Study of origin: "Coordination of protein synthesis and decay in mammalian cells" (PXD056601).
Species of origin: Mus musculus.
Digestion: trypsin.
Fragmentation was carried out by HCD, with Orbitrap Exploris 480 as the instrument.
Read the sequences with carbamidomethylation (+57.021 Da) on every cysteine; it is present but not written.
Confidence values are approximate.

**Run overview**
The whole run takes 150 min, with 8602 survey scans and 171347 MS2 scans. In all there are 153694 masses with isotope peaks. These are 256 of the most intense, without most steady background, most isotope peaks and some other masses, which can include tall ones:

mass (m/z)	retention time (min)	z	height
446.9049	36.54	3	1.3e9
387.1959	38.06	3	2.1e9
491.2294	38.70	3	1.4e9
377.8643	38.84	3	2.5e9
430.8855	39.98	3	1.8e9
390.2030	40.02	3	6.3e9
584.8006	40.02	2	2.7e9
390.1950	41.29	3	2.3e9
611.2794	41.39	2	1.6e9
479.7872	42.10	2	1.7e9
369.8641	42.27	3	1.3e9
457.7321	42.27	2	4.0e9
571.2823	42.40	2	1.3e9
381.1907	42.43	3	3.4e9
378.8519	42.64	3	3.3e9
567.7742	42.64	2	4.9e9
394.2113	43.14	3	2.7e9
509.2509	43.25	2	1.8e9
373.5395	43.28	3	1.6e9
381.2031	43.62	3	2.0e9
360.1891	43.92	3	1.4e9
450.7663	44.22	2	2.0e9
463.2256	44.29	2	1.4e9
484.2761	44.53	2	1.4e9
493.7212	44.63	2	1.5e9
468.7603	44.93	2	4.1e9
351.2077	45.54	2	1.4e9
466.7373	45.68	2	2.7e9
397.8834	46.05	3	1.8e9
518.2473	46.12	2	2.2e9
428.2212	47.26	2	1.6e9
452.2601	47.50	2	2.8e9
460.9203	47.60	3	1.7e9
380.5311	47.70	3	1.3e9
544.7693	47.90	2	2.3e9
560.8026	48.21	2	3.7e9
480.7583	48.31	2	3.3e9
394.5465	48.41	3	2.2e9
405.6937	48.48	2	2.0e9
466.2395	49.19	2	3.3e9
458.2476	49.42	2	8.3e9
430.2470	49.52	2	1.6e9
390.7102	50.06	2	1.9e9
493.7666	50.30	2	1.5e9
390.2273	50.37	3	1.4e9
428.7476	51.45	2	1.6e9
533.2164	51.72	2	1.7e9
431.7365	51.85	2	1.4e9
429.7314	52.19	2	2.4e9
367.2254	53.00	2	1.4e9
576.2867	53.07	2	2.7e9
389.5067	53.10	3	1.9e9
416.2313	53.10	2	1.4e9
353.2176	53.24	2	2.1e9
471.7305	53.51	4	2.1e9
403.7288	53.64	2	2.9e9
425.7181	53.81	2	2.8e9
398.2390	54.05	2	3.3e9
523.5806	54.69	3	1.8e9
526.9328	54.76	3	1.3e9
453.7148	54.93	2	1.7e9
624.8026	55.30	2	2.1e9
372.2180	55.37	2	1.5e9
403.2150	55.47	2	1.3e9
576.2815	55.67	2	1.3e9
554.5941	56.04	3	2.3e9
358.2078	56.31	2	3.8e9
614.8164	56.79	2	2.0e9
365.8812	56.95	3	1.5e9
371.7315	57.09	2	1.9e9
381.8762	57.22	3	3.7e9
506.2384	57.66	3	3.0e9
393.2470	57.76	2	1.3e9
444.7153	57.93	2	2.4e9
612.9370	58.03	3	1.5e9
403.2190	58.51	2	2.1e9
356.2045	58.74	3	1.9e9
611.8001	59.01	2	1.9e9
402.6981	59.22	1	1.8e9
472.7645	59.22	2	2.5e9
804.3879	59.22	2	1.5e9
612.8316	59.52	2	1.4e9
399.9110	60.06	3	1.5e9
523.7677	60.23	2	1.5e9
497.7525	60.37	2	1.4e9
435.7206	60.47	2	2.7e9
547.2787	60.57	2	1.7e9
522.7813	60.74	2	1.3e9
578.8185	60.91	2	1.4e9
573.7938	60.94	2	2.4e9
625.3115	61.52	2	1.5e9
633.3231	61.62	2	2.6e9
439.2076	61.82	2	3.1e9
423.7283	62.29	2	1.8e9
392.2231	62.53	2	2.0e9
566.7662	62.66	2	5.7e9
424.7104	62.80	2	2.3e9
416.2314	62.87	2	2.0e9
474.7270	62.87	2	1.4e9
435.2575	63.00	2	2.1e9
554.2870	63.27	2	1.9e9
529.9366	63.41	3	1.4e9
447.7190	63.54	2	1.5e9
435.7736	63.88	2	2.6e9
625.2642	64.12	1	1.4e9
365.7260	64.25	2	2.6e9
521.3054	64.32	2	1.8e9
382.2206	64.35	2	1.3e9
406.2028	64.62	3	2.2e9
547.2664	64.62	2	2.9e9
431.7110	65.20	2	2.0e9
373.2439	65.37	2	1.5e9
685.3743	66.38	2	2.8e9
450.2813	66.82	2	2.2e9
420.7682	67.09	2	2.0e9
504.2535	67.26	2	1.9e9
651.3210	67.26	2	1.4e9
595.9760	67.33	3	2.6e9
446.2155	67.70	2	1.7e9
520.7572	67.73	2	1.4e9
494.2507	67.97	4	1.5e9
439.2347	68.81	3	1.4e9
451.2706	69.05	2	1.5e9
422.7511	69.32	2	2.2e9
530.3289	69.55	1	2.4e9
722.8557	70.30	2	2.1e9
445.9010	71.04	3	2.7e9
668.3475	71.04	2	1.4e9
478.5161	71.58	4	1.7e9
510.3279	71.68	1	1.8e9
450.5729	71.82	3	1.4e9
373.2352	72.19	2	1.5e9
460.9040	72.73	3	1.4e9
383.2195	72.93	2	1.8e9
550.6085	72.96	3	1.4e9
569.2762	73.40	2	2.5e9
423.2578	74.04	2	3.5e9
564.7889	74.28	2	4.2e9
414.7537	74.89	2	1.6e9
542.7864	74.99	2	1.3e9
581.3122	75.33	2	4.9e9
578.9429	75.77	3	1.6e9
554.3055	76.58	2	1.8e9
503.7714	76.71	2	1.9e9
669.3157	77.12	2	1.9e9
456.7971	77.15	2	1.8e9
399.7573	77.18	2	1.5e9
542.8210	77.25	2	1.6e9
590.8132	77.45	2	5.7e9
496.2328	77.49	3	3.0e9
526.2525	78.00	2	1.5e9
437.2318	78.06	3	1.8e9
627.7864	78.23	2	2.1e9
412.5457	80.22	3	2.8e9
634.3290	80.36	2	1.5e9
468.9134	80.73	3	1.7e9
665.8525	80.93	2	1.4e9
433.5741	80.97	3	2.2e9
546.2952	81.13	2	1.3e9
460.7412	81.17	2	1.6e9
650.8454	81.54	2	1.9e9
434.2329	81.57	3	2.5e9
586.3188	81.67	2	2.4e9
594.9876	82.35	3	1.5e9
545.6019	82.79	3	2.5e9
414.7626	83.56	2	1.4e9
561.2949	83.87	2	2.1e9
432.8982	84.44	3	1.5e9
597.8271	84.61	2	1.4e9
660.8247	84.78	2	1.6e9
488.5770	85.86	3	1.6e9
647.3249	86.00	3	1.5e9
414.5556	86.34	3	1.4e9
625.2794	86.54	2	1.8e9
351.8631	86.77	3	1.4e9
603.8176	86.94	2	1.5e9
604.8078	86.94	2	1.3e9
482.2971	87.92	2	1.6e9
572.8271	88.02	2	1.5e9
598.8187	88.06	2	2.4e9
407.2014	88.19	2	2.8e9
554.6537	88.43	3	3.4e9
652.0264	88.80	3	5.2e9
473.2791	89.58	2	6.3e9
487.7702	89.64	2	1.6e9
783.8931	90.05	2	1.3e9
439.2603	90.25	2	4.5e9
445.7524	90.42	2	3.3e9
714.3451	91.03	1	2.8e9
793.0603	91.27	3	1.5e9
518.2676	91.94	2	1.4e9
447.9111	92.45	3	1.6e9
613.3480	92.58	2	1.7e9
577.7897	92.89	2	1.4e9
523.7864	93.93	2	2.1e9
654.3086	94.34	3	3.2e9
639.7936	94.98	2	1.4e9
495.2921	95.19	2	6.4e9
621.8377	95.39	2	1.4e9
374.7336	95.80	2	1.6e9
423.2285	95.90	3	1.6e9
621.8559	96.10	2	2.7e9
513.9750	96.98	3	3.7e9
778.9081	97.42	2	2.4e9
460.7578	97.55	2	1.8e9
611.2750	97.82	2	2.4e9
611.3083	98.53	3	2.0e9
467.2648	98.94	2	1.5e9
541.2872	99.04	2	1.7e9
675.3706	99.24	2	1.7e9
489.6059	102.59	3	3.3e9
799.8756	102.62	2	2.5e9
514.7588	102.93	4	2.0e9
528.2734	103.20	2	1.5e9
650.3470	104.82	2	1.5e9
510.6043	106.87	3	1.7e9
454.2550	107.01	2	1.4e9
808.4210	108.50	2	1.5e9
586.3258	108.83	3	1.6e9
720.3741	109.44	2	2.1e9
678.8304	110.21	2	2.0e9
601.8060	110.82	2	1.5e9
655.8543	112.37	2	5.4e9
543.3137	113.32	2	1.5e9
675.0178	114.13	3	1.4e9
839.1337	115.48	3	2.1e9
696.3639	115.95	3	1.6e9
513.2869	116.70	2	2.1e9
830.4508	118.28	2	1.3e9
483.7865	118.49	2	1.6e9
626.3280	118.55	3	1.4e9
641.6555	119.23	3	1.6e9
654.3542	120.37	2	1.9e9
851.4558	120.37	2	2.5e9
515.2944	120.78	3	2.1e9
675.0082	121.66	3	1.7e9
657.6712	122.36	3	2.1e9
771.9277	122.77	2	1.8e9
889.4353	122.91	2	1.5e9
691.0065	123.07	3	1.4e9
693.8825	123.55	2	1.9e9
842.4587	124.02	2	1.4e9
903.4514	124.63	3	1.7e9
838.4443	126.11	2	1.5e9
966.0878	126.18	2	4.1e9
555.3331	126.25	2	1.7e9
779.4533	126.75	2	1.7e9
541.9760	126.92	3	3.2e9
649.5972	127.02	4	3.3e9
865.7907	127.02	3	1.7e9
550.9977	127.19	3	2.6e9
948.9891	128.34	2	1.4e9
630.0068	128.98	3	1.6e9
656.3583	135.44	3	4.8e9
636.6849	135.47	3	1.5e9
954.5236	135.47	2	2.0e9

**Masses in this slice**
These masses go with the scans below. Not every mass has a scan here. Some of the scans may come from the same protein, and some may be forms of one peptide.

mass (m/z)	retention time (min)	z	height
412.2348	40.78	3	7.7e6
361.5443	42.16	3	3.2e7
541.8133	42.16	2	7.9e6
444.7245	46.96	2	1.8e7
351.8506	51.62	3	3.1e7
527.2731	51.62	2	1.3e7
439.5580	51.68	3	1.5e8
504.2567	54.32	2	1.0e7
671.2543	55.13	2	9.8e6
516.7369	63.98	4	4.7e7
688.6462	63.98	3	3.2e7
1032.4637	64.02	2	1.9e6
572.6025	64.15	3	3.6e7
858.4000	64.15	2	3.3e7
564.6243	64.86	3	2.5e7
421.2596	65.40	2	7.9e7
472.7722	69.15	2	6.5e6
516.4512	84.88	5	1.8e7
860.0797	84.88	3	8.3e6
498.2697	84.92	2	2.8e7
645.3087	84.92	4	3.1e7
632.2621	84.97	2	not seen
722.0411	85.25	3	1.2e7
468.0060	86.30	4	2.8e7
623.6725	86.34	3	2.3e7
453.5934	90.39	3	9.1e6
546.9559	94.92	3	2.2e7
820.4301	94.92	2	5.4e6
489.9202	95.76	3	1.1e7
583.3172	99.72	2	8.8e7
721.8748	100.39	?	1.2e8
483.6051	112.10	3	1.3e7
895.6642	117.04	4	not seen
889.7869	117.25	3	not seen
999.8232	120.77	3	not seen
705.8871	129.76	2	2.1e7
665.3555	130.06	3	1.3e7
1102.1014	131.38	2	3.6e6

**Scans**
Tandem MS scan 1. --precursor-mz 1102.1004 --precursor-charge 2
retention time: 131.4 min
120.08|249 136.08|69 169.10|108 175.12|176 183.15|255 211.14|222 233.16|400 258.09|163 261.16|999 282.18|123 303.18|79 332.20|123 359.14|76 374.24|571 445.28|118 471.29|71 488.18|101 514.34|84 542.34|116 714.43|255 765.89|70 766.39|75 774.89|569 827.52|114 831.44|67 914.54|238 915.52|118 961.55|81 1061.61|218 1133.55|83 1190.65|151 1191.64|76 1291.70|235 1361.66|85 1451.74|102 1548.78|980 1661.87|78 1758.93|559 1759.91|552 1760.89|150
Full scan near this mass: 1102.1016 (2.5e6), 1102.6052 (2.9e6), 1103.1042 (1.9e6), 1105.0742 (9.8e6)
Top hit: LFLAPLPCTEFSLGQQLLR
ID confidence: confident
Other possibilities: -
From: Arf-GAP with GTPase, ANK repeat and PH domain-containing protein 1 (Agap1, Q8BXK8)
What each peak is:
175.12,y1
714.43,y6
827.52,y7
914.54,y8
1061.61,y9
1190.65,y10
1291.70,y11
1451.74,y12
1548.78,y13
774.89,y13²⁺
1661.87,y14
831.44,y14²⁺
1758.93,y15
261.16,b2
374.24,b3
445.28,b4
542.34,b5
765.89,y13-H2O²⁺
766.39,y13-NH3²⁺
233.16,a2
514.34,a5
169.10,int AP
183.15,int PL-CO
211.14,int PL
258.09,int PC
282.18,int LAP
332.20,int FLA
488.18,int PCTE
120.08,immonium F

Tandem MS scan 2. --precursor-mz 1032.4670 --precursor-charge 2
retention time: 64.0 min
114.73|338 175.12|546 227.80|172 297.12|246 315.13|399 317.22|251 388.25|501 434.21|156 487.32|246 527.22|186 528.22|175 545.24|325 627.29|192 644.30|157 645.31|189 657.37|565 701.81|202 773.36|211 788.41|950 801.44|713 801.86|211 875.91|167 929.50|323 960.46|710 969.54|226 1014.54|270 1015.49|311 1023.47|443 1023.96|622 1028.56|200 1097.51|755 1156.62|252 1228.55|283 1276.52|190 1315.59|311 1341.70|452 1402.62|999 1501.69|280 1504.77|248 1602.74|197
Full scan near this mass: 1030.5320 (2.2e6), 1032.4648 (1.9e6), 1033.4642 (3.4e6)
Top hit: EANFTVSSMHGDMPQKER
ID confidence: confident
Other possibilities: -
From: Eukaryotic initiation factor 4A-III (Eif4a3, Q91VC3)
What each peak is:
175.12,y1
657.37,y5
788.41,y6
960.46,y8
1097.51,y9
1228.55,y10
1315.59,y11
1402.62,y12
701.81,y12²⁺
1501.69,y13
1602.74,y14
315.13,b3
1276.52,b12
297.12,b3-H2O
545.24,b5-H2O
644.30,b6-H2O
1023.47,precursor-H2O²⁺
1023.96,precursor-NH3²⁺
434.21,int ANFT

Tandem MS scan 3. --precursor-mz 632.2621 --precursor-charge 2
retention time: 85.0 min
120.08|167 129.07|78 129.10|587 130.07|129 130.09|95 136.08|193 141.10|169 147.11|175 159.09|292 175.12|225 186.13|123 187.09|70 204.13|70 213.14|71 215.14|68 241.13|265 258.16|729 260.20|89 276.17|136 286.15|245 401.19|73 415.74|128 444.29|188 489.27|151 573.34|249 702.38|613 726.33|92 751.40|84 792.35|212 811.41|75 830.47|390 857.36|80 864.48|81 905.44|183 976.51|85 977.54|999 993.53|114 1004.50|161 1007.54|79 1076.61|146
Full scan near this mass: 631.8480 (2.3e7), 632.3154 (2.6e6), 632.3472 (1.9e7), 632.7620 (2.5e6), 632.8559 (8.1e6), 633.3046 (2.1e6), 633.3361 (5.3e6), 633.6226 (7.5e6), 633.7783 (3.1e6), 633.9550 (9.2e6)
Top hit: GADYMDCLYR
ID confidence: fairly confident
Other possibilities: -
From: Cullin-2 (Cul2, Q9D4H8)
What each peak is:
175.12,y1
726.33,y5
857.36,y6
129.07,b2
136.08,immonium Y
Probable second peptide in the scan: WVFKEEGVLR (2+), giving b2 286.15, y4 444.29, y5 573.34, y6 702.38, y7 830.47, y8 977.54, y9 1076.61

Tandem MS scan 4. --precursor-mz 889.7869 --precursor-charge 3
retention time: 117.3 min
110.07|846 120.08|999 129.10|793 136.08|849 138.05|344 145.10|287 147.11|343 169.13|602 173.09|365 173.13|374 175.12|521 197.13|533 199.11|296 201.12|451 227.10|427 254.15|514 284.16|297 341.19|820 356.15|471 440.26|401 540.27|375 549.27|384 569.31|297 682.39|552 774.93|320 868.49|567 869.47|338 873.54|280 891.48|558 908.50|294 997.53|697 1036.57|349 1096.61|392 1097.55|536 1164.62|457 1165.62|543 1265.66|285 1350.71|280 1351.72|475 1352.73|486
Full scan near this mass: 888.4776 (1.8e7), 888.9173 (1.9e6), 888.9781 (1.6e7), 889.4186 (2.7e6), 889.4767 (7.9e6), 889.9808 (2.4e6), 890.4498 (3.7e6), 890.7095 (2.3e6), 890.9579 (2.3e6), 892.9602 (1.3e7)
Top hit: ATSNLTQEHMPTLFVESVLEVHGK
ID confidence: fairly confident
Other possibilities: -
From: Cullin-2 (Cul2, Q9D4H8)
What each peak is:
147.11,y1
341.19,y3
440.26,y4
569.31,y5
682.39,y6
868.49,y8
997.53,y9
1096.61,y10
173.09,b2
129.10,y1-H2O
145.10,a2
110.07,immonium H
120.08,immonium F

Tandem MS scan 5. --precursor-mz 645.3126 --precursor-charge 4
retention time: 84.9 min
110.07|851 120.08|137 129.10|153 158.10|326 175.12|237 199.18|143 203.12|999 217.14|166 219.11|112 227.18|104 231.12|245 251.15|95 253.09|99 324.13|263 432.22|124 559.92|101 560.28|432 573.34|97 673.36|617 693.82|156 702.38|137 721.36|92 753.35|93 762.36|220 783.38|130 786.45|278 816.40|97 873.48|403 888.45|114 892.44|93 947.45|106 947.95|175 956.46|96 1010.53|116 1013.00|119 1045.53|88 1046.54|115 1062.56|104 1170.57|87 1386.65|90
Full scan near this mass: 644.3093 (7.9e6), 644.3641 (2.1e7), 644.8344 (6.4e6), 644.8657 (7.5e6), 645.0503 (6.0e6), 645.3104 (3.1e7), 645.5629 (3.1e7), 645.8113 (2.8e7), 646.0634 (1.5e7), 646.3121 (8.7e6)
Top hit: MVADHLQFLHSECHSIIQQER
ID confidence: confident
Other possibilities: -
From: Cullin-2 (Cul2, Q9D4H8)
What each peak is:
175.12,y1
432.22,y3
560.28,y4
673.36,y5
786.45,y6
873.48,y7
1010.53,y8
1170.57,y9
1386.65,y11
693.82,y11²⁺
762.36,y12²⁺
892.44,y14²⁺
956.46,y15²⁺
1013.00,y16²⁺
721.36,y17³⁺
783.38,y19³⁺
816.40,y20³⁺
231.12,b2
753.35,y12-H2O²⁺
947.45,y15-H2O²⁺
947.95,y15-NH3²⁺
203.12,a2
199.18,int II-CO
227.18,int II
251.15,int HL
253.09,int DH
324.13,int ADH
110.07,immonium H
120.08,immonium F

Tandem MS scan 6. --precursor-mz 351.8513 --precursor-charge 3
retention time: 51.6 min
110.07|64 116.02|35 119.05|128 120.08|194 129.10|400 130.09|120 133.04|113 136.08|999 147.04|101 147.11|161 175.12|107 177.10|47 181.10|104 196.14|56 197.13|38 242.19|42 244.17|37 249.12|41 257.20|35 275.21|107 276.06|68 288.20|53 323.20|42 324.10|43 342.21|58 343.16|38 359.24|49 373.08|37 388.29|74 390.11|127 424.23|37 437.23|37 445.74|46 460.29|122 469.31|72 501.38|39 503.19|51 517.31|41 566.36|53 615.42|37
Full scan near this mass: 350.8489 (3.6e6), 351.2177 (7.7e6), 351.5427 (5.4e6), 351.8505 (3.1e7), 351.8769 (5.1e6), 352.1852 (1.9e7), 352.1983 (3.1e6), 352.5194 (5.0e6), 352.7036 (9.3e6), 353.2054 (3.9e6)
Top hit: YCDNLLKK
ID confidence: confident
Other possibilities: -
From: Cullin-2 (Cul2, Q9D4H8)
What each peak is:
147.11,y1
275.21,y2
388.29,y3
501.38,y4
615.42,y5
445.74,y7²⁺
324.10,b2
129.10,y1-H2O
130.09,y1-NH3
257.20,y2-H2O
437.23,y7-NH3²⁺
242.19,int LK
276.06,int CD
343.16,int DNL
390.11,int CDN
469.31,int NLLK
503.19,int CDNL
133.04,immonium C(cam)
136.08,immonium Y

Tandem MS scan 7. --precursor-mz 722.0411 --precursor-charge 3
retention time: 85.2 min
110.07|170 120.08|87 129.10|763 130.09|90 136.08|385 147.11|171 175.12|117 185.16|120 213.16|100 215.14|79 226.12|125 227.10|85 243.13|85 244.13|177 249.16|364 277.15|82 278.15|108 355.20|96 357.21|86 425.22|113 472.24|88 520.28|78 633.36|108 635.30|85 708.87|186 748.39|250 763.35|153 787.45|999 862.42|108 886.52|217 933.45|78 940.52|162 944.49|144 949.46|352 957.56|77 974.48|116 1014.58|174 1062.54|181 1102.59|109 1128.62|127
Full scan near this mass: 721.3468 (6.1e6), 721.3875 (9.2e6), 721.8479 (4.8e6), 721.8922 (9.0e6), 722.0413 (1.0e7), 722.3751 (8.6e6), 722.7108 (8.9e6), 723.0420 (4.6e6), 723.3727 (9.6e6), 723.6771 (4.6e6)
Top hit: LYDKIDPEKLSVNSHFMK
ID confidence: confident
Other possibilities: -
From: Acyl carrier protein, mitochondrial (Ndufab1, Q9CR21)
What each peak is:
147.11,y1
278.15,y2
425.22,y3
763.35,y6
862.42,y7
949.46,y8
1062.54,y9
708.87,y12²⁺
944.49,y16²⁺
277.15,b2
520.28,b4
633.36,b5
748.39,b6
974.48,b8
129.10,y1-H2O
130.09,y1-NH3
249.16,a2
227.10,int PE
244.13,int DK
355.20,int PEK
357.21,int DKI
472.24,int DKID
110.07,immonium H
120.08,immonium F
136.08,immonium Y

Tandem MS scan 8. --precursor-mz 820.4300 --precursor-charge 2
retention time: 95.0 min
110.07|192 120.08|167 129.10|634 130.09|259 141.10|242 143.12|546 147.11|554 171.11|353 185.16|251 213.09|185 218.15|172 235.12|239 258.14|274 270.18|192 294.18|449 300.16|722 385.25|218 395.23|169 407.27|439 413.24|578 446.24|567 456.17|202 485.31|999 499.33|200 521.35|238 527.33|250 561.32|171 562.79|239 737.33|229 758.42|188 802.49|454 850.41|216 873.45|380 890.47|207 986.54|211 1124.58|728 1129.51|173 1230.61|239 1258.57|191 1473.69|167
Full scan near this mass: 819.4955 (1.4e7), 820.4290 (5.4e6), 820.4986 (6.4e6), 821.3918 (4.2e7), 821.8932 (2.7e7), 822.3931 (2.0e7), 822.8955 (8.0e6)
Top hit: AVSSGLPHMIEELQK with an M+1 precursor
ID confidence: leaning
Other possibilities: -
From: Cullin-2 (Cul2, Q9D4H8), if the peptide is right
What each peak is:
147.11,y1
890.47,y7
1124.58,y9
562.79,y9²⁺
171.11,b2
258.14,b3
129.10,y1-H2O
130.09,y1-NH3
143.12,a2
737.33,int PHMIEE
110.07,immonium H

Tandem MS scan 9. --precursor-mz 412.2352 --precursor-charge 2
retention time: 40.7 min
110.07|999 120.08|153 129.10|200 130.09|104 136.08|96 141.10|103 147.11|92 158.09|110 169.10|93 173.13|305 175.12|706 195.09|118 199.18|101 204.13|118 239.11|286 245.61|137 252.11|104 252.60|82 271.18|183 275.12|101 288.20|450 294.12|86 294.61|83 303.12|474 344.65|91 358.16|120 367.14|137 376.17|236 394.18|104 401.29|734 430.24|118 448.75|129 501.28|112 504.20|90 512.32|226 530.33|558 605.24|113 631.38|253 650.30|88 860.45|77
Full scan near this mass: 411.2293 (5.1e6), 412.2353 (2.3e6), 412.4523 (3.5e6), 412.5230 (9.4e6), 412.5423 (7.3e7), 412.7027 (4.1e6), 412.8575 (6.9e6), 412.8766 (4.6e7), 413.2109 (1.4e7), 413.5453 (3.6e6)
Top hit: none found
A peptide near this m/z would explain some peaks: THHNDTELIR (3+), giving y1 175.12, b2 239.11, y2 288.20, b3 376.17, y3 401.29, y4 530.33, b5 605.24, y5 631.38, y7 860.45

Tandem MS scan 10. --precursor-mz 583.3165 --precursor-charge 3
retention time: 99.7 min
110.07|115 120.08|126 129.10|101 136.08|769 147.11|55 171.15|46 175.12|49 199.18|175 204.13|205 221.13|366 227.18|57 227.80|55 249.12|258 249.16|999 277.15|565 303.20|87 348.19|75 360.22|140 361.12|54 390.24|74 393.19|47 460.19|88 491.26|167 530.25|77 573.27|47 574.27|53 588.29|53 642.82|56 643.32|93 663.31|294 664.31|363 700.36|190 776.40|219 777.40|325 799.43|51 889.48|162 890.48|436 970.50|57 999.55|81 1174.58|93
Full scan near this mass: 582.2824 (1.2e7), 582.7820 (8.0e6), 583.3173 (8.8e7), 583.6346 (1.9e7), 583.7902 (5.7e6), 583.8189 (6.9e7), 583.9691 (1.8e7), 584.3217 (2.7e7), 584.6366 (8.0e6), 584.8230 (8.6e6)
Top hit: unidentified
A peptide near this m/z would explain some peaks: YIIIGDMGVGK (2+), giving y1 147.11, y2 204.13, b2 277.15, y3 303.20, y4 360.22, b3 390.24, y5 491.26, y7 663.31, y8 776.40, y9 889.48

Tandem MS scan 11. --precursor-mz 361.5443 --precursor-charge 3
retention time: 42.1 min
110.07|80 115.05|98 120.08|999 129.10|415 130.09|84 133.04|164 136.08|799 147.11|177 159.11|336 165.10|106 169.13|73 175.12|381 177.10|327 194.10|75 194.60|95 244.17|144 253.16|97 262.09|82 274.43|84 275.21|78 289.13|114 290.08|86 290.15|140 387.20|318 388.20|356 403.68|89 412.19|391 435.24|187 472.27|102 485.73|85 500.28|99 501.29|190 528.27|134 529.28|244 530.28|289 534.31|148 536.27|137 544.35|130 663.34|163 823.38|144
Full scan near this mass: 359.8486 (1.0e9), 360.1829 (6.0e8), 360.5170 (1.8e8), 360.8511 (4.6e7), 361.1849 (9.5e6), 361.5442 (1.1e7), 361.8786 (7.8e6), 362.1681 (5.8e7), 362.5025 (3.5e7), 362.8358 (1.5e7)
Top hit: VQDPVTAKPK
ID confidence: fairly confident
Other possibilities: -
From: Bifunctional methylenetetrahydrofolate dehydrogenase/cyclohydrolase, mitochondrial (Mthfd2, P18155)
What each peak is:
147.11,y1
244.17,y2
544.35,y5
129.10,y1-H2O
130.09,y1-NH3

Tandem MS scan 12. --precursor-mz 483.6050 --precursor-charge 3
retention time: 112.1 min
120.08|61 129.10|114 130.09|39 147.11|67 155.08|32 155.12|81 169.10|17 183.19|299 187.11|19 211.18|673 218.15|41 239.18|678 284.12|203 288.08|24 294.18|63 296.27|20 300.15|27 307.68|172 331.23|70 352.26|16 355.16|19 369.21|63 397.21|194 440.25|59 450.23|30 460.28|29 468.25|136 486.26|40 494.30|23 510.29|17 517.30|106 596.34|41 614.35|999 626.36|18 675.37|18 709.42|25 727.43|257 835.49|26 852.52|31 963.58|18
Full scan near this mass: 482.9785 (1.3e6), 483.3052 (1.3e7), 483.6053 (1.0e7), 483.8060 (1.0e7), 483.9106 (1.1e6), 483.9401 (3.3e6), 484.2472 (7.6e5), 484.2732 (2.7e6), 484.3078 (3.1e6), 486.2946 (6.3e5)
Top hit: VDDGVKEIVSIFK
ID confidence: fairly confident
Other possibilities: -
From: GPI ethanolamine phosphate transferase 1 (Pign, Q9R1S3)
What each peak is:
147.11,y1
294.18,y2
494.30,y4
835.49,y7
963.58,y8
675.37,y12²⁺
129.10,y1-H2O
130.09,y1-NH3
187.11,a2
120.08,immonium F

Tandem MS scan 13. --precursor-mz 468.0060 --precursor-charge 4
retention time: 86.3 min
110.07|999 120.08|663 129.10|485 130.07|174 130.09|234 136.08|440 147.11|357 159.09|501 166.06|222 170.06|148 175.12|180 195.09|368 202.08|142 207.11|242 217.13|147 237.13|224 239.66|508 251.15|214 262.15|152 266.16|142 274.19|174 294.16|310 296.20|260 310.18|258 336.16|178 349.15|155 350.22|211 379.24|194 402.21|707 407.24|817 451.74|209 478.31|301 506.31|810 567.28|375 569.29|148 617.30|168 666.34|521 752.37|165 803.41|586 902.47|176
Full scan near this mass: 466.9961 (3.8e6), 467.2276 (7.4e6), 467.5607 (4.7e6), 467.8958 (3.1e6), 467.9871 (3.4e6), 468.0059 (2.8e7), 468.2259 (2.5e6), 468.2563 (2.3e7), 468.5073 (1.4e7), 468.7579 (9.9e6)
Top hit: VIHGVINSFVHVEQYK
ID confidence: confident
Other possibilities: -
From: Cullin-2 (Cul2, Q9D4H8)
What each peak is:
147.11,y1
310.18,y2
567.28,y4
666.34,y5
803.41,y6
402.21,y6²⁺
902.47,y7
451.74,y7²⁺
350.22,b3
407.24,b4
506.31,b5
129.10,y1-H2O
130.09,y1-NH3
617.30,y10-NH3²⁺
379.24,a4
478.31,a5
195.09,int HG
202.08,int NS
237.13,int VH
251.15,int IH
294.16,int HGV
349.15,int NSF
110.07,immonium H
120.08,immonium F
136.08,immonium Y

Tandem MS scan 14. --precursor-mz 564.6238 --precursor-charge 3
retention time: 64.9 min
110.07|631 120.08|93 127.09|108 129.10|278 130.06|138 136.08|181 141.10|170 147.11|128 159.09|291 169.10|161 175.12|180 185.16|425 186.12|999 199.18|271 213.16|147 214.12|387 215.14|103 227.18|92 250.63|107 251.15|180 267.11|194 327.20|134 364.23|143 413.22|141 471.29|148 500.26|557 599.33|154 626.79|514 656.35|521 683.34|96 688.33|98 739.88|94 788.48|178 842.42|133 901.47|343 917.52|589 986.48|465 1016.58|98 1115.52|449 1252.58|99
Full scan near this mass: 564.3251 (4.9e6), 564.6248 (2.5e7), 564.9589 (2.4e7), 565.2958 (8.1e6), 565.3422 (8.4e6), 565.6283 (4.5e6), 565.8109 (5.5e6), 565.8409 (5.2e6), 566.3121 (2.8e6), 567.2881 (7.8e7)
Top hit: NVIIHEGSWGVSHTR
ID confidence: confident
Other possibilities: -
From: GPI ethanolamine phosphate transferase 1 (Pign, Q9R1S3)
What each peak is:
175.12,y1
413.22,y3
500.26,y4
250.63,y4²⁺
599.33,y5
656.35,y6
842.42,y7
986.48,y9
1115.52,y10
1252.58,y11
626.79,y11²⁺
683.34,y12²⁺
739.88,y13²⁺
214.12,b2
327.20,b3
186.12,a2
185.16,int VI-CO
199.18,int II-CO
213.16,int VI
227.18,int II
251.15,int IH
267.11,int HE
364.23,int IIH
110.07,immonium H
159.09,immonium W

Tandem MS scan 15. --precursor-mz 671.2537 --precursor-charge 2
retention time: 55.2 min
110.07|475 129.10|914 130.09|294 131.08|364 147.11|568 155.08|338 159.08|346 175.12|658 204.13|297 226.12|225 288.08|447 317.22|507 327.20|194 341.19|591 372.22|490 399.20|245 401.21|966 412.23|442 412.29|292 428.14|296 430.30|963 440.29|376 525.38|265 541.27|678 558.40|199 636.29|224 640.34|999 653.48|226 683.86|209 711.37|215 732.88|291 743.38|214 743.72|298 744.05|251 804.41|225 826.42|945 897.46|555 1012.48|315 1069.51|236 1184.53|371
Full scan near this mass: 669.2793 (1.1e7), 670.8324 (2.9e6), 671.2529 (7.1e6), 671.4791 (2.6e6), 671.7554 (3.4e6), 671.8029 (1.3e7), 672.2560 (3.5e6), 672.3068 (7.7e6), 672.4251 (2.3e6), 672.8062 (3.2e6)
Top hit: no confident match

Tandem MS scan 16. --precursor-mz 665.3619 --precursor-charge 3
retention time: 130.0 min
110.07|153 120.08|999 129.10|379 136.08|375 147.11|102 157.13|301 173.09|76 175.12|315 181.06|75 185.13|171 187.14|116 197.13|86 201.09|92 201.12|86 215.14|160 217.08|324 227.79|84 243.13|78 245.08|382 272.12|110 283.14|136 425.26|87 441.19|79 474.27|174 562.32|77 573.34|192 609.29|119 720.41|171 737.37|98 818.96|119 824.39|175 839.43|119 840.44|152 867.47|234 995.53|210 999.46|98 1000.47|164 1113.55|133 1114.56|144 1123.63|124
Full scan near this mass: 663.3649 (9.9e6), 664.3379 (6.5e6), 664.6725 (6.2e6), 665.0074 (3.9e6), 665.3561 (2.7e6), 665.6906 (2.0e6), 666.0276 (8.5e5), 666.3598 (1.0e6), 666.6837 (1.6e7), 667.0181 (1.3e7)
Top hit: DELTLEGIKQFFVAVER
ID confidence: fairly confident
Other possibilities: -
From: Eukaryotic initiation factor 4A-III (Eif4a3, Q91VC3)
What each peak is:
175.12,y1
474.27,y4
573.34,y5
720.41,y6
867.47,y7
995.53,y8
1123.63,y9
562.32,y9²⁺
818.96,y14²⁺
245.08,b2
441.19,b4-H2O
217.08,a2
187.14,int LT-CO
197.13,int LT-H2O
215.14,int LT
243.13,int EL
120.08,immonium F

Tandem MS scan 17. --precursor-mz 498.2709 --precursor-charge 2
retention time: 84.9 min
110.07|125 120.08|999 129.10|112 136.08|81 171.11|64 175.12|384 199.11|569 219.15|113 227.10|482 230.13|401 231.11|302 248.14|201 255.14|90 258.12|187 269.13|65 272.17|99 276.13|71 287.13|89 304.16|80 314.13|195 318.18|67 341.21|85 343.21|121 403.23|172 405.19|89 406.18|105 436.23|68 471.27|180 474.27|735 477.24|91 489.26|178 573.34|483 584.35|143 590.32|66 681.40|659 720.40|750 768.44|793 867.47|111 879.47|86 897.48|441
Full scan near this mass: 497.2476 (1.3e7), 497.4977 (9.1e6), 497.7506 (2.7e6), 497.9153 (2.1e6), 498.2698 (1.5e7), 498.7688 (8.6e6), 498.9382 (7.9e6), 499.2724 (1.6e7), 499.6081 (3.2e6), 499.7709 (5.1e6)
Compared with scan 16, this peptide measures about 998.54 Da lighter. Shared peaks include scan 16's y1, y4, y5, y6 and y7.
Top hit: QFFVAVER
ID confidence: confident
Other possibilities: -
From: Eukaryotic initiation factor 4A-III (Eif4a3, Q91VC3)
What each peak is:
175.12,y1
304.16,y2
403.23,y3
474.27,y4
573.34,y5
720.40,y6
867.47,y7
276.13,b2
287.13,y2-NH3
258.12,b2-H2O
405.19,b3-H2O
406.18,b3-NH3
248.14,a2
489.26,precursor-H2O²⁺
171.11,int VA
318.18,int FVA
120.08,immonium F

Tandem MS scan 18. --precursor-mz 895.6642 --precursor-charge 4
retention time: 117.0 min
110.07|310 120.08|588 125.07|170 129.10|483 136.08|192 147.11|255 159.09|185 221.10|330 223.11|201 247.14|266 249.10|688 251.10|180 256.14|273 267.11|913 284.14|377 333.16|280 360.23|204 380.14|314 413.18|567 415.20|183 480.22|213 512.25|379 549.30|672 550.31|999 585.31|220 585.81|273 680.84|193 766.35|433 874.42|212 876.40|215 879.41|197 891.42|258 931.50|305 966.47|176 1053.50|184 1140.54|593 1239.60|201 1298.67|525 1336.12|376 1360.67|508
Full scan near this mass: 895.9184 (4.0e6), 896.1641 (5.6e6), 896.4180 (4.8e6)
Top hit: EHPWEVMPDLYFYRDPEEIEKEEQ[+0.9840]AAAEK
ID confidence: tentative
Other possibilities: EHPWEVMPDLYFYRDPEEIEKEEQAAAEK with an M+1 precursor (doubtful)
Either deamidation, or the instrument picked a heavier isotope.
From: Small ribosomal subunit protein uS2 (Rpsa, P14206), if the peptide is right
What each peak is for the leading candidate:
147.11,y1
876.40,y8
1336.12,y22²⁺
267.11,b2
129.10,y1-H2O
249.10,b2-H2O
891.42,precursor-NH3⁴⁺
413.18,int PWE
415.20,int WEV
512.25,int PWEV
110.07,immonium H
120.08,immonium F
136.08,immonium Y
159.09,immonium W

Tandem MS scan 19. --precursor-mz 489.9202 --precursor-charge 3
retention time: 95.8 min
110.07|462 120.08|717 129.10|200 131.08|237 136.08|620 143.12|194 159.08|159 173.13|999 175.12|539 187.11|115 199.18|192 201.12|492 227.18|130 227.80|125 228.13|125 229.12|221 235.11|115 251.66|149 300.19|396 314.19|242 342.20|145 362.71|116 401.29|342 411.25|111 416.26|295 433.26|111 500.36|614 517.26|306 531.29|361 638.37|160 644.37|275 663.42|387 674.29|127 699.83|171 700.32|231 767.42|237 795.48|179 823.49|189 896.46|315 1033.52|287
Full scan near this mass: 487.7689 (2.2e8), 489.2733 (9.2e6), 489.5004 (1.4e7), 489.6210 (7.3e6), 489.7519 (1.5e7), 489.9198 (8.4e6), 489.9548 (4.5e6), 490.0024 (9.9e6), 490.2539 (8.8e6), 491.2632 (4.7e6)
Top hit: KNDMANMYVLLR
ID confidence: fairly confident
Other possibilities: -
From: Cullin-2 (Cul2, Q9D4H8)
What each peak is:
175.12,y1
401.29,y3
500.36,y4
663.42,y5
674.29,b6
136.08,immonium Y
Probable second peptide in the scan: SLVSAVSFMHEEAGVVHR (4+), giving b2 201.12, y3 411.25, y6 638.37, y7 767.42, y8 896.46, y9 1033.52

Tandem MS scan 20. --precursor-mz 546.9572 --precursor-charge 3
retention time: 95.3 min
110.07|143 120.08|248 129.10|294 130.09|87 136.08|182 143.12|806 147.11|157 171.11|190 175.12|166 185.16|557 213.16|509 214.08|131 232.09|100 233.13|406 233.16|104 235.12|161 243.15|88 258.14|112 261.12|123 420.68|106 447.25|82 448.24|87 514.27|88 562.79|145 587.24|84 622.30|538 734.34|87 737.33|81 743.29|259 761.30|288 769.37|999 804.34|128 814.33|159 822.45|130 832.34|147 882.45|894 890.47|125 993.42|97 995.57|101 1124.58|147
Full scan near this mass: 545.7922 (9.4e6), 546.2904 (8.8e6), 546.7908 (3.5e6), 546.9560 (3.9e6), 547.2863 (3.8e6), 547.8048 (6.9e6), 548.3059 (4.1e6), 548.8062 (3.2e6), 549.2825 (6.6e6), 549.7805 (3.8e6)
Top hit: AVSSGLPHMIEELQK
ID confidence: fairly confident
Other possibilities: -
From: Cullin-2 (Cul2, Q9D4H8)
What each peak is:
147.11,y1
890.47,y7
514.27,y8²⁺
1124.58,y9
562.79,y9²⁺
171.11,b2
258.14,b3
129.10,y1-H2O
130.09,y1-NH3
143.12,a2
214.08,int SSG-H2O
232.09,int SSG
737.33,int PHMIEE
110.07,immonium H

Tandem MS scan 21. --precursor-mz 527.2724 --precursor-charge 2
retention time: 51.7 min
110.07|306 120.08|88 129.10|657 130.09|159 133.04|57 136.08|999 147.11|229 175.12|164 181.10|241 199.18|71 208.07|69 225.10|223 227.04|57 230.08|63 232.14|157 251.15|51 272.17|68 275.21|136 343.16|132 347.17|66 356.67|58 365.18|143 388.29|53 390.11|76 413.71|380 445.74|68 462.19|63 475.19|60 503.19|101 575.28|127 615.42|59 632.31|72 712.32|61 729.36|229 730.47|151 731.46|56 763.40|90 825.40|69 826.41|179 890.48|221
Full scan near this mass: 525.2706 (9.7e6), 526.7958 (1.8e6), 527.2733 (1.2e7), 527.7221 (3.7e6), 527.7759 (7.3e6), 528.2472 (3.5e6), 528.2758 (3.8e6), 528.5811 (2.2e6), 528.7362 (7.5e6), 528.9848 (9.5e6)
The same neutral mass as scan 6, at another charge and at about the same time. The peaks in common include scan 6's y1, y2, y3, y5 and y7²⁺.
Top hit: YCDNLLKK
ID confidence: confident
Other possibilities: -
From: Cullin-2 (Cul2, Q9D4H8)
What each peak is:
147.11,y1
275.21,y2
388.29,y3
615.42,y5
890.48,y7
445.74,y7²⁺
129.10,y1-H2O
130.09,y1-NH3
343.16,int DNL
390.11,int CDN
503.19,int CDNL
133.04,immonium C(cam)
136.08,immonium Y

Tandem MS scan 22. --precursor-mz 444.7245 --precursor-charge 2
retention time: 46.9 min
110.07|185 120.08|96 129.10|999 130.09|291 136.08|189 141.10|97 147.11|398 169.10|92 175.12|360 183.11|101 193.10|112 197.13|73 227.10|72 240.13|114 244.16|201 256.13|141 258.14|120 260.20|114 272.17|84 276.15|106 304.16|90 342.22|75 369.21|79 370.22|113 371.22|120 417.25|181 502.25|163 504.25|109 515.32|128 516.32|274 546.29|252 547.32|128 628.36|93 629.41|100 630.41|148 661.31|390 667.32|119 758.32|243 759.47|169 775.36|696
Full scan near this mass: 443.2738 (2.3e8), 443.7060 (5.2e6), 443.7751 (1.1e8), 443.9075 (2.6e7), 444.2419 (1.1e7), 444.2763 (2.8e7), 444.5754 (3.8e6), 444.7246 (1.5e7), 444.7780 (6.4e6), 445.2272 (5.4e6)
Top hit: INDEIER
ID confidence: confident
Other possibilities: -
From: Guanine nucleotide-binding protein G(q) subunit alpha (Gnaq, P21279)
What each peak is:
175.12,y1
304.16,y2
417.25,y3
546.29,y4
661.31,y5
775.36,y6

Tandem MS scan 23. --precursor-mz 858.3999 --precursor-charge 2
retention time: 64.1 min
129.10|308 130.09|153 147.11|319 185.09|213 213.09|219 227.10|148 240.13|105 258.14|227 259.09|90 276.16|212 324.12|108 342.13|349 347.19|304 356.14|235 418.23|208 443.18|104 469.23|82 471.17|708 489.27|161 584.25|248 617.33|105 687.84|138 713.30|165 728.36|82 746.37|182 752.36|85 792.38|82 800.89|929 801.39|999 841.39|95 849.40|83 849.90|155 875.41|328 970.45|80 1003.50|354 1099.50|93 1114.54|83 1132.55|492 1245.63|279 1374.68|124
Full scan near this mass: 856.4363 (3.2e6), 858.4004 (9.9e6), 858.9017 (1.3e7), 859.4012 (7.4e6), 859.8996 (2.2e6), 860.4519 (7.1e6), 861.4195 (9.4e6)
Top hit: DPEEIEKEEQAAAEK
ID confidence: confident
Other possibilities: -
From: Small ribosomal subunit protein uS2 (Rpsa, P14206)
What each peak is:
147.11,y1
276.16,y2
347.19,y3
418.23,y4
489.27,y5
617.33,y6
746.37,y7
875.41,y8
1003.50,y9
1132.55,y10
1245.63,y11
1374.68,y12
687.84,y12²⁺
752.36,y13²⁺
800.89,y14²⁺
213.09,b2
342.13,b3
471.17,b4
584.25,b5
713.30,b6
841.39,b7
129.10,y1-H2O
130.09,y1-NH3
258.14,y2-H2O
728.36,y7-H2O
1114.54,y10-H2O
792.38,y14-NH3²⁺
324.12,b3-H2O
185.09,a2
443.18,a4
849.40,precursor-H2O²⁺
849.90,precursor-NH3²⁺
227.10,int PE
259.09,int EE
356.14,int PEE
469.23,int PEEI
801.39,y14²⁺+i

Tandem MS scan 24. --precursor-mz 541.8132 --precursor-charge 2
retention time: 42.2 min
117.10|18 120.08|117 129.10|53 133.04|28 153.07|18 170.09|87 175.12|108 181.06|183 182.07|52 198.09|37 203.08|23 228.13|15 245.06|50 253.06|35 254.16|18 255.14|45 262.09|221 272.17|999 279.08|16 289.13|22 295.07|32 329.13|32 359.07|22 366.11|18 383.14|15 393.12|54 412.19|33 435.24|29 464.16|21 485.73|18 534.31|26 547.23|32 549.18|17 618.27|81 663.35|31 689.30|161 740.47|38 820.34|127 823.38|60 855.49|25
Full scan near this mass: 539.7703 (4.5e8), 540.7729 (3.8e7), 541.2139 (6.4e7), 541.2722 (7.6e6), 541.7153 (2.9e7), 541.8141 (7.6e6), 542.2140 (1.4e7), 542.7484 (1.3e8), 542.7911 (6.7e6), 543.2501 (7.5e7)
Top hit: VQDPVTAKPK
ID confidence: tentative
Other possibilities: -
From: Bifunctional methylenetetrahydrofolate dehydrogenase/cyclohydrolase, mitochondrial (Mthfd2, P18155), if the peptide is right
What each peak is:
740.47,y7
855.49,y8
228.13,b2
129.10,y1-H2O
Probable second peptide in the scan: NM[+15.9949]MAACDPR (2+), giving y1 175.12, b2 262.09, y2 272.17, b3 393.12, b4 464.16, y4 547.23, y5 618.27, y6 689.30, y7 820.34

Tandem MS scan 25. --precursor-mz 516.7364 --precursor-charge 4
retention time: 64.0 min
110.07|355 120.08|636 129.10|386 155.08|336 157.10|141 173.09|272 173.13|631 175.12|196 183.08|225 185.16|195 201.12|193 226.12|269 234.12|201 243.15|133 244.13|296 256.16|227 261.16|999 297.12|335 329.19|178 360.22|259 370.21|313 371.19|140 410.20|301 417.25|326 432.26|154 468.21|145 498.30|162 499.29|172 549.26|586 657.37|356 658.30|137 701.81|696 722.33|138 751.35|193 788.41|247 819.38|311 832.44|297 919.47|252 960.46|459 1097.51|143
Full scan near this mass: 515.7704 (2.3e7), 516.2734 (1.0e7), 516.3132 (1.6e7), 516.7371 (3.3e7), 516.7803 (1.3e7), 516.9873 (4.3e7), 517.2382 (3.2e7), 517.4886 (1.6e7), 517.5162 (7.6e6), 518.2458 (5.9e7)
Same neutral mass as scan 2, in a different charge state and at about the same time. Recurring here: that scan's y1, y5, y6, y8, y9 and y12²⁺.
Top hit: EANFTVSSMHGDMPQKER
ID confidence: confident
Other possibilities: -
From: Eukaryotic initiation factor 4A-III (Eif4a3, Q91VC3)
What each peak is:
175.12,y1
432.26,y3
657.37,y5
329.19,y5²⁺
788.41,y6
960.46,y8
1097.51,y9
549.26,y9²⁺
658.30,y11²⁺
701.81,y12²⁺
468.21,y12³⁺
751.35,y13²⁺
183.08,b2-H2O
297.12,b3-H2O
173.09,a2
173.13,int TV-CO
201.12,int TV
226.12,int PQ
110.07,immonium H
120.08,immonium F

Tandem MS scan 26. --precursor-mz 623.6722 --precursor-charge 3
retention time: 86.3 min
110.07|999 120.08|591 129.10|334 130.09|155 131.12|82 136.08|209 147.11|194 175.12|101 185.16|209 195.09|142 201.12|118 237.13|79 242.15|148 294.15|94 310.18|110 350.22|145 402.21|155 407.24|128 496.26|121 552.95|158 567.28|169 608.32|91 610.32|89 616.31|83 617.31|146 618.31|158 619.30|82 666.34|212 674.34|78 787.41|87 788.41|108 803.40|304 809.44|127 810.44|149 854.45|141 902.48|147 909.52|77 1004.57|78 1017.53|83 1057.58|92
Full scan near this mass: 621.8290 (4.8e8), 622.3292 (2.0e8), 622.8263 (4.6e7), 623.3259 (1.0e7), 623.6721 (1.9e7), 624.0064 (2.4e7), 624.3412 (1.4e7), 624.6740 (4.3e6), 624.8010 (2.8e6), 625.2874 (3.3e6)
Same neutral mass as scan 13, at another charge and at about the same time. Shared peaks include that scan's b4, y1, y2, y4, y5, y6, y6²⁺ and y7.
Top hit: VIHGVINSFVHVEQYK
ID confidence: confident
Other possibilities: -
From: Cullin-2 (Cul2, Q9D4H8)
What each peak is:
147.11,y1
310.18,y2
567.28,y4
666.34,y5
803.40,y6
402.21,y6²⁺
902.48,y7
552.95,y14³⁺
350.22,b3
407.24,b4
129.10,y1-H2O
130.09,y1-NH3
185.16,a2
195.09,int HG
237.13,int VH
294.15,int HGV
110.07,immonium H
120.08,immonium F
136.08,immonium Y

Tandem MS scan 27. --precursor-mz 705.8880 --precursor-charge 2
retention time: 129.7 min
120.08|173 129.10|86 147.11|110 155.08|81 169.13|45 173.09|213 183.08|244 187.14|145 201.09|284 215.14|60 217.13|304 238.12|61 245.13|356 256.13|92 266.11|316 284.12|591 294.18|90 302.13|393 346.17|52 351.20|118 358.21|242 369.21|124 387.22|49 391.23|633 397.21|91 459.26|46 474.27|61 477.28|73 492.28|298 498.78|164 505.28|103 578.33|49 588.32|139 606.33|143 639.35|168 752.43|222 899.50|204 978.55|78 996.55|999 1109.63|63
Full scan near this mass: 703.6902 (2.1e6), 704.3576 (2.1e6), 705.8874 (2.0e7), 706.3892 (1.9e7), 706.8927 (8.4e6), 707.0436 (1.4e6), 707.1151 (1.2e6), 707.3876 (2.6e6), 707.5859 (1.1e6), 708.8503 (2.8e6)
Top hit: EATLPFLFTPFK
ID confidence: confident
Other possibilities: -
From: GPI ethanolamine phosphate transferase 1 (Pign, Q9R1S3)
What each peak is:
147.11,y1
294.18,y2
391.23,y3
492.28,y4
639.35,y5
752.43,y6
899.50,y7
996.55,y8
498.78,y8²⁺
1109.63,y9
201.09,b2
302.13,b3
129.10,y1-H2O
474.27,y4-H2O
978.55,y8-H2O
183.08,b2-H2O
284.12,b3-H2O
397.21,b4-H2O
173.09,a2
187.14,int TL-CO
215.14,int TL
217.13,int PF-CO
245.13,int PF
346.17,int FTP
358.21,int LPF
459.26,int TLPF
505.28,int PFLF
606.33,int PFLFT
120.08,immonium F

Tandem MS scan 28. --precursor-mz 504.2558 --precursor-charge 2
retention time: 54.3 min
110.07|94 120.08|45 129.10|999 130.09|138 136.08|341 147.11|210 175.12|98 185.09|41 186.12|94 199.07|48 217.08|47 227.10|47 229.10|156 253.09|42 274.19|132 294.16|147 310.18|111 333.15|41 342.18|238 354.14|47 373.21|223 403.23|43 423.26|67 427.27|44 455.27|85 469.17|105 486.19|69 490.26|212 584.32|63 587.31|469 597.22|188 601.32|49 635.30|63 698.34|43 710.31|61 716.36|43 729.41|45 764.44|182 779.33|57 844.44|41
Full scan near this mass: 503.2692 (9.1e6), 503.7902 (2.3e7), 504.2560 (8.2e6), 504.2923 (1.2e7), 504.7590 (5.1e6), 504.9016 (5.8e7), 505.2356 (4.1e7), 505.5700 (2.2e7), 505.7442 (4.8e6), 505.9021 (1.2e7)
Top hit: YDKIDPEK
ID confidence: confident
Other possibilities: -
From: Acyl carrier protein, mitochondrial (Ndufab1, Q9CR21)
What each peak is:
147.11,y1
373.21,y3
601.32,y5
729.41,y6
844.44,y7
635.30,b5
129.10,y1-H2O
130.09,y1-NH3
136.08,immonium Y

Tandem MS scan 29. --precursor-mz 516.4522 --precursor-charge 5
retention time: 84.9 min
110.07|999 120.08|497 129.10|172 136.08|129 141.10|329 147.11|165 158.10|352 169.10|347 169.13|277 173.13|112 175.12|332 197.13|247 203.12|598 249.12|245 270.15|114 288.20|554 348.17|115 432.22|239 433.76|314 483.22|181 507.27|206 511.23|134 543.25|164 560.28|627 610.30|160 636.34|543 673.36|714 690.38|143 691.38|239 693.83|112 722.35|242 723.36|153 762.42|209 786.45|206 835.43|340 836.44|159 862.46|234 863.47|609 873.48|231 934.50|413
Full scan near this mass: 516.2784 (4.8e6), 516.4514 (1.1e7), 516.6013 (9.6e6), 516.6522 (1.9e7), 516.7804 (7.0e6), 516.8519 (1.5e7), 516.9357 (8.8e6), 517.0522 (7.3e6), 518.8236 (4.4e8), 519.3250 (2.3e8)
Same neutral mass as scan 5, in a different charge state and at about the same time. Shared peaks include that scan's y1, y3, y4, y5, y6, y7 and y11²⁺.
Top hit: MVADHLQFLHSECHSIIQQER
ID confidence: fairly confident
Other possibilities: -
From: Cullin-2 (Cul2, Q9D4H8)
What each peak is:
175.12,y1
432.22,y3
560.28,y4
673.36,y5
786.45,y6
873.48,y7
693.83,y11²⁺
543.25,y4-NH3
203.12,a2
110.07,immonium H
120.08,immonium F

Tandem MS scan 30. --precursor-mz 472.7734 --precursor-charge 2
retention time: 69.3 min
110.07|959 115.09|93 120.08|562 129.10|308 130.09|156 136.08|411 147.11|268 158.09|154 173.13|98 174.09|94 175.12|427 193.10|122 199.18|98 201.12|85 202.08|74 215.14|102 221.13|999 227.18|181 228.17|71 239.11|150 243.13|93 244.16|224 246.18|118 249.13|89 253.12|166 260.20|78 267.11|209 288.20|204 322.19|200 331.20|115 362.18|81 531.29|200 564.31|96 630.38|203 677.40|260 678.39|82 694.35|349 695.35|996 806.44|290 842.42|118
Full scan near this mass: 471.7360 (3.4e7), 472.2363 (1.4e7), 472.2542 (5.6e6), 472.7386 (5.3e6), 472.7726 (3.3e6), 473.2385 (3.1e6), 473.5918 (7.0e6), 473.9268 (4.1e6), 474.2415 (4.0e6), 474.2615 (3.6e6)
Top hit: NSLSVLSPK
ID confidence: fairly confident
Other possibilities: -
From: Volume-regulated anion channel subunit LRRC8C (Lrrc8c, Q8R502)
What each peak is:
147.11,y1
244.16,y2
331.20,y3
630.38,y6
202.08,b2
129.10,y1-H2O
130.09,y1-NH3
174.09,a2

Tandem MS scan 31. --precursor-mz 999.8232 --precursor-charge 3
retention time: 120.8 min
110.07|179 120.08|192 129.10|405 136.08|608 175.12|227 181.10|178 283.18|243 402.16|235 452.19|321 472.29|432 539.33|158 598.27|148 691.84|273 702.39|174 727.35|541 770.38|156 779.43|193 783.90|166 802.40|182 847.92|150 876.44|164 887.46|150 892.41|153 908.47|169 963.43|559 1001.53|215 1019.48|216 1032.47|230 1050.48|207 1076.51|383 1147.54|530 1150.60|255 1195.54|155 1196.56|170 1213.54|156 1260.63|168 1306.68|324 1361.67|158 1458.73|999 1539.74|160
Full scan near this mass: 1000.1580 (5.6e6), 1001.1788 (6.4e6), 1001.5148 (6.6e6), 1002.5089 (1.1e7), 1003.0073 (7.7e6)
Top hit: ADHQPLTEASYVNLPTIALCN[+0.9840]TDSPLR
ID confidence: fairly confident
Other possibilities: -
From: Small ribosomal subunit protein uS2 (Rpsa, P14206)
What each peak is:
175.12,y1
472.29,y4
963.43,y8
1076.51,y9
1147.54,y10
1260.63,y11
1361.67,y12
1458.73,y13
452.19,b4
892.41,b8
1050.48,b10
1213.54,b11
1539.74,b14
770.38,b14²⁺
1032.47,b10-H2O
1195.54,b11-H2O
598.27,b11-H2O²⁺
110.07,immonium H
136.08,immonium Y

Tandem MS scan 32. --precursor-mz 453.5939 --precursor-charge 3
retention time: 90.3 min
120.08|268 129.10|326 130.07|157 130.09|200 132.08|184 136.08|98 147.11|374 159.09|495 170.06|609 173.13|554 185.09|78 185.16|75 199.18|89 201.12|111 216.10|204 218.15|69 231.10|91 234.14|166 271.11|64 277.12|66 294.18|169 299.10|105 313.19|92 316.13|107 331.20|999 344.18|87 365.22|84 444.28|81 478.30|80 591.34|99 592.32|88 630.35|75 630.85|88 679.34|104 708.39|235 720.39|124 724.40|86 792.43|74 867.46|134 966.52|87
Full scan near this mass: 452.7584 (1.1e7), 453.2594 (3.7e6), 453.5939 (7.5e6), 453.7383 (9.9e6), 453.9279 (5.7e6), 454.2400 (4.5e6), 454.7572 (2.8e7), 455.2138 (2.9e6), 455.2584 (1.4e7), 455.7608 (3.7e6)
Top hit: VLRPEELEVFK
ID confidence: confident
Other possibilities: -
From: Bifunctional methylenetetrahydrofolate dehydrogenase/cyclohydrolase, mitochondrial (Mthfd2, P18155)
What each peak is:
147.11,y1
294.18,y2
630.35,y10²⁺
724.40,b6
966.52,b8
129.10,y1-H2O
130.09,y1-NH3
185.16,a2
120.08,immonium F
630.85,y10²⁺+i

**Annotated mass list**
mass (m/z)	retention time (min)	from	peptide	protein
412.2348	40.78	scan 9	not assigned	-
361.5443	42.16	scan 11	VQDPVTAKPK	Mthfd2
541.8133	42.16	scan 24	VQDPVTAKPK (uncertain)	Mthfd2, if the peptide is right
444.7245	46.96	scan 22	INDEIER	Gnaq
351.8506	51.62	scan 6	YCDNLLKK	Cul2
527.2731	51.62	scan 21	YCDNLLKK	Cul2
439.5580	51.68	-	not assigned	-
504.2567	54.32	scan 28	YDKIDPEK	Ndufab1
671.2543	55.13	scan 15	not assigned	-
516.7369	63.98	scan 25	EANFTVSSMHGDMPQKER	Eif4a3
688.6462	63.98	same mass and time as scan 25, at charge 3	EANFTVSSMHGDMPQKER	Eif4a3
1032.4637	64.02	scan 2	EANFTVSSMHGDMPQKER	Eif4a3
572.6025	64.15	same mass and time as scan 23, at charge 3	DPEEIEKEEQAAAEK	Rpsa
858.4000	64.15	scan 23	DPEEIEKEEQAAAEK	Rpsa
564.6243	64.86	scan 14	NVIIHEGSWGVSHTR	Pign
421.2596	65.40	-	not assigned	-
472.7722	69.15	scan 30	NSLSVLSPK	Lrrc8c
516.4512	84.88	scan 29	MVADHLQFLHSECHSIIQQER	Cul2
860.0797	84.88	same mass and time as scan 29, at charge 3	MVADHLQFLHSECHSIIQQER	Cul2
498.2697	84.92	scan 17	QFFVAVER	Eif4a3
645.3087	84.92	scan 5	MVADHLQFLHSECHSIIQQER	Cul2
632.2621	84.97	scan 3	GADYMDCLYR	Cul2
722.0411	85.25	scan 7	LYDKIDPEKLSVNSHFMK	Ndufab1
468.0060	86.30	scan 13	VIHGVINSFVHVEQYK	Cul2
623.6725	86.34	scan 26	VIHGVINSFVHVEQYK	Cul2
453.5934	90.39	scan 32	VLRPEELEVFK	Mthfd2
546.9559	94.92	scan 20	AVSSGLPHMIEELQK	Cul2
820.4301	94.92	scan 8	AVSSGLPHMIEELQK with an M+1 precursor (uncertain)	Cul2, if the peptide is right
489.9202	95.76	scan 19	KNDMANMYVLLR	Cul2
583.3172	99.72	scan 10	not assigned	-
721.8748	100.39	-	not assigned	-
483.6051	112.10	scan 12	VDDGVKEIVSIFK	Pign
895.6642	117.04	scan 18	EHPWEVMPDLYFYRDPEEIEKEEQ[+0.9840]AAAEK (only a guess)	Rpsa, if the peptide is right
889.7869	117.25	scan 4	ATSNLTQEHMPTLFVESVLEVHGK	Cul2
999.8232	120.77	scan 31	ADHQPLTEASYVNLPTIALCN[+0.9840]TDSPLR	Rpsa
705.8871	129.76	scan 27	EATLPFLFTPFK	Pign
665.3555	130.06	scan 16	DELTLEGIKQFFVAVER	Eif4a3
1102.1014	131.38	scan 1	LFLAPLPCTEFSLGQQLLR	Agap1

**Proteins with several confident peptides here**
- Scans 2, 16, 17 and 25: 3 peptides of Eukaryotic initiation factor 4A-III (Eif4a3, Q91VC3). These scans cover residues 244-260 and 299-316 of its 411 residues.
- Scans 3, 4, 5, 6, 13, 19, 20, 21, 26 and 29: 7 peptides of Cullin-2 (Cul2, Q9D4H8). These scans cover residues 97-106, 180-195, 270-317, 326-349 and 394-401 of its 745 residues. Scan 8 may belong here too.
- Scans 7 and 28: 2 peptides of Acyl carrier protein, mitochondrial (Ndufab1, Q9CR21). These scans cover residues 89-106 of its 156 residues.
- Scans 11 and 32: 2 peptides of Bifunctional methylenetetrahydrofolate dehydrogenase/cyclohydrolase, mitochondrial (Mthfd2, P18155). These scans cover residues 279-288 and 331-341 of its 350 residues. Scan 24 may belong here too.
- Scans 12, 14 and 27: 3 peptides of GPI ethanolamine phosphate transferase 1 (Pign, Q9R1S3). These scans cover residues 75-89, 234-246 and 380-391 of its 931 residues.
- Scans 23 and 31: 2 peptides of Small ribosomal subunit protein uS2 (Rpsa, P14206). These scans cover residues 129-155 and 206-220 of its 295 residues. Scan 18 may belong here too.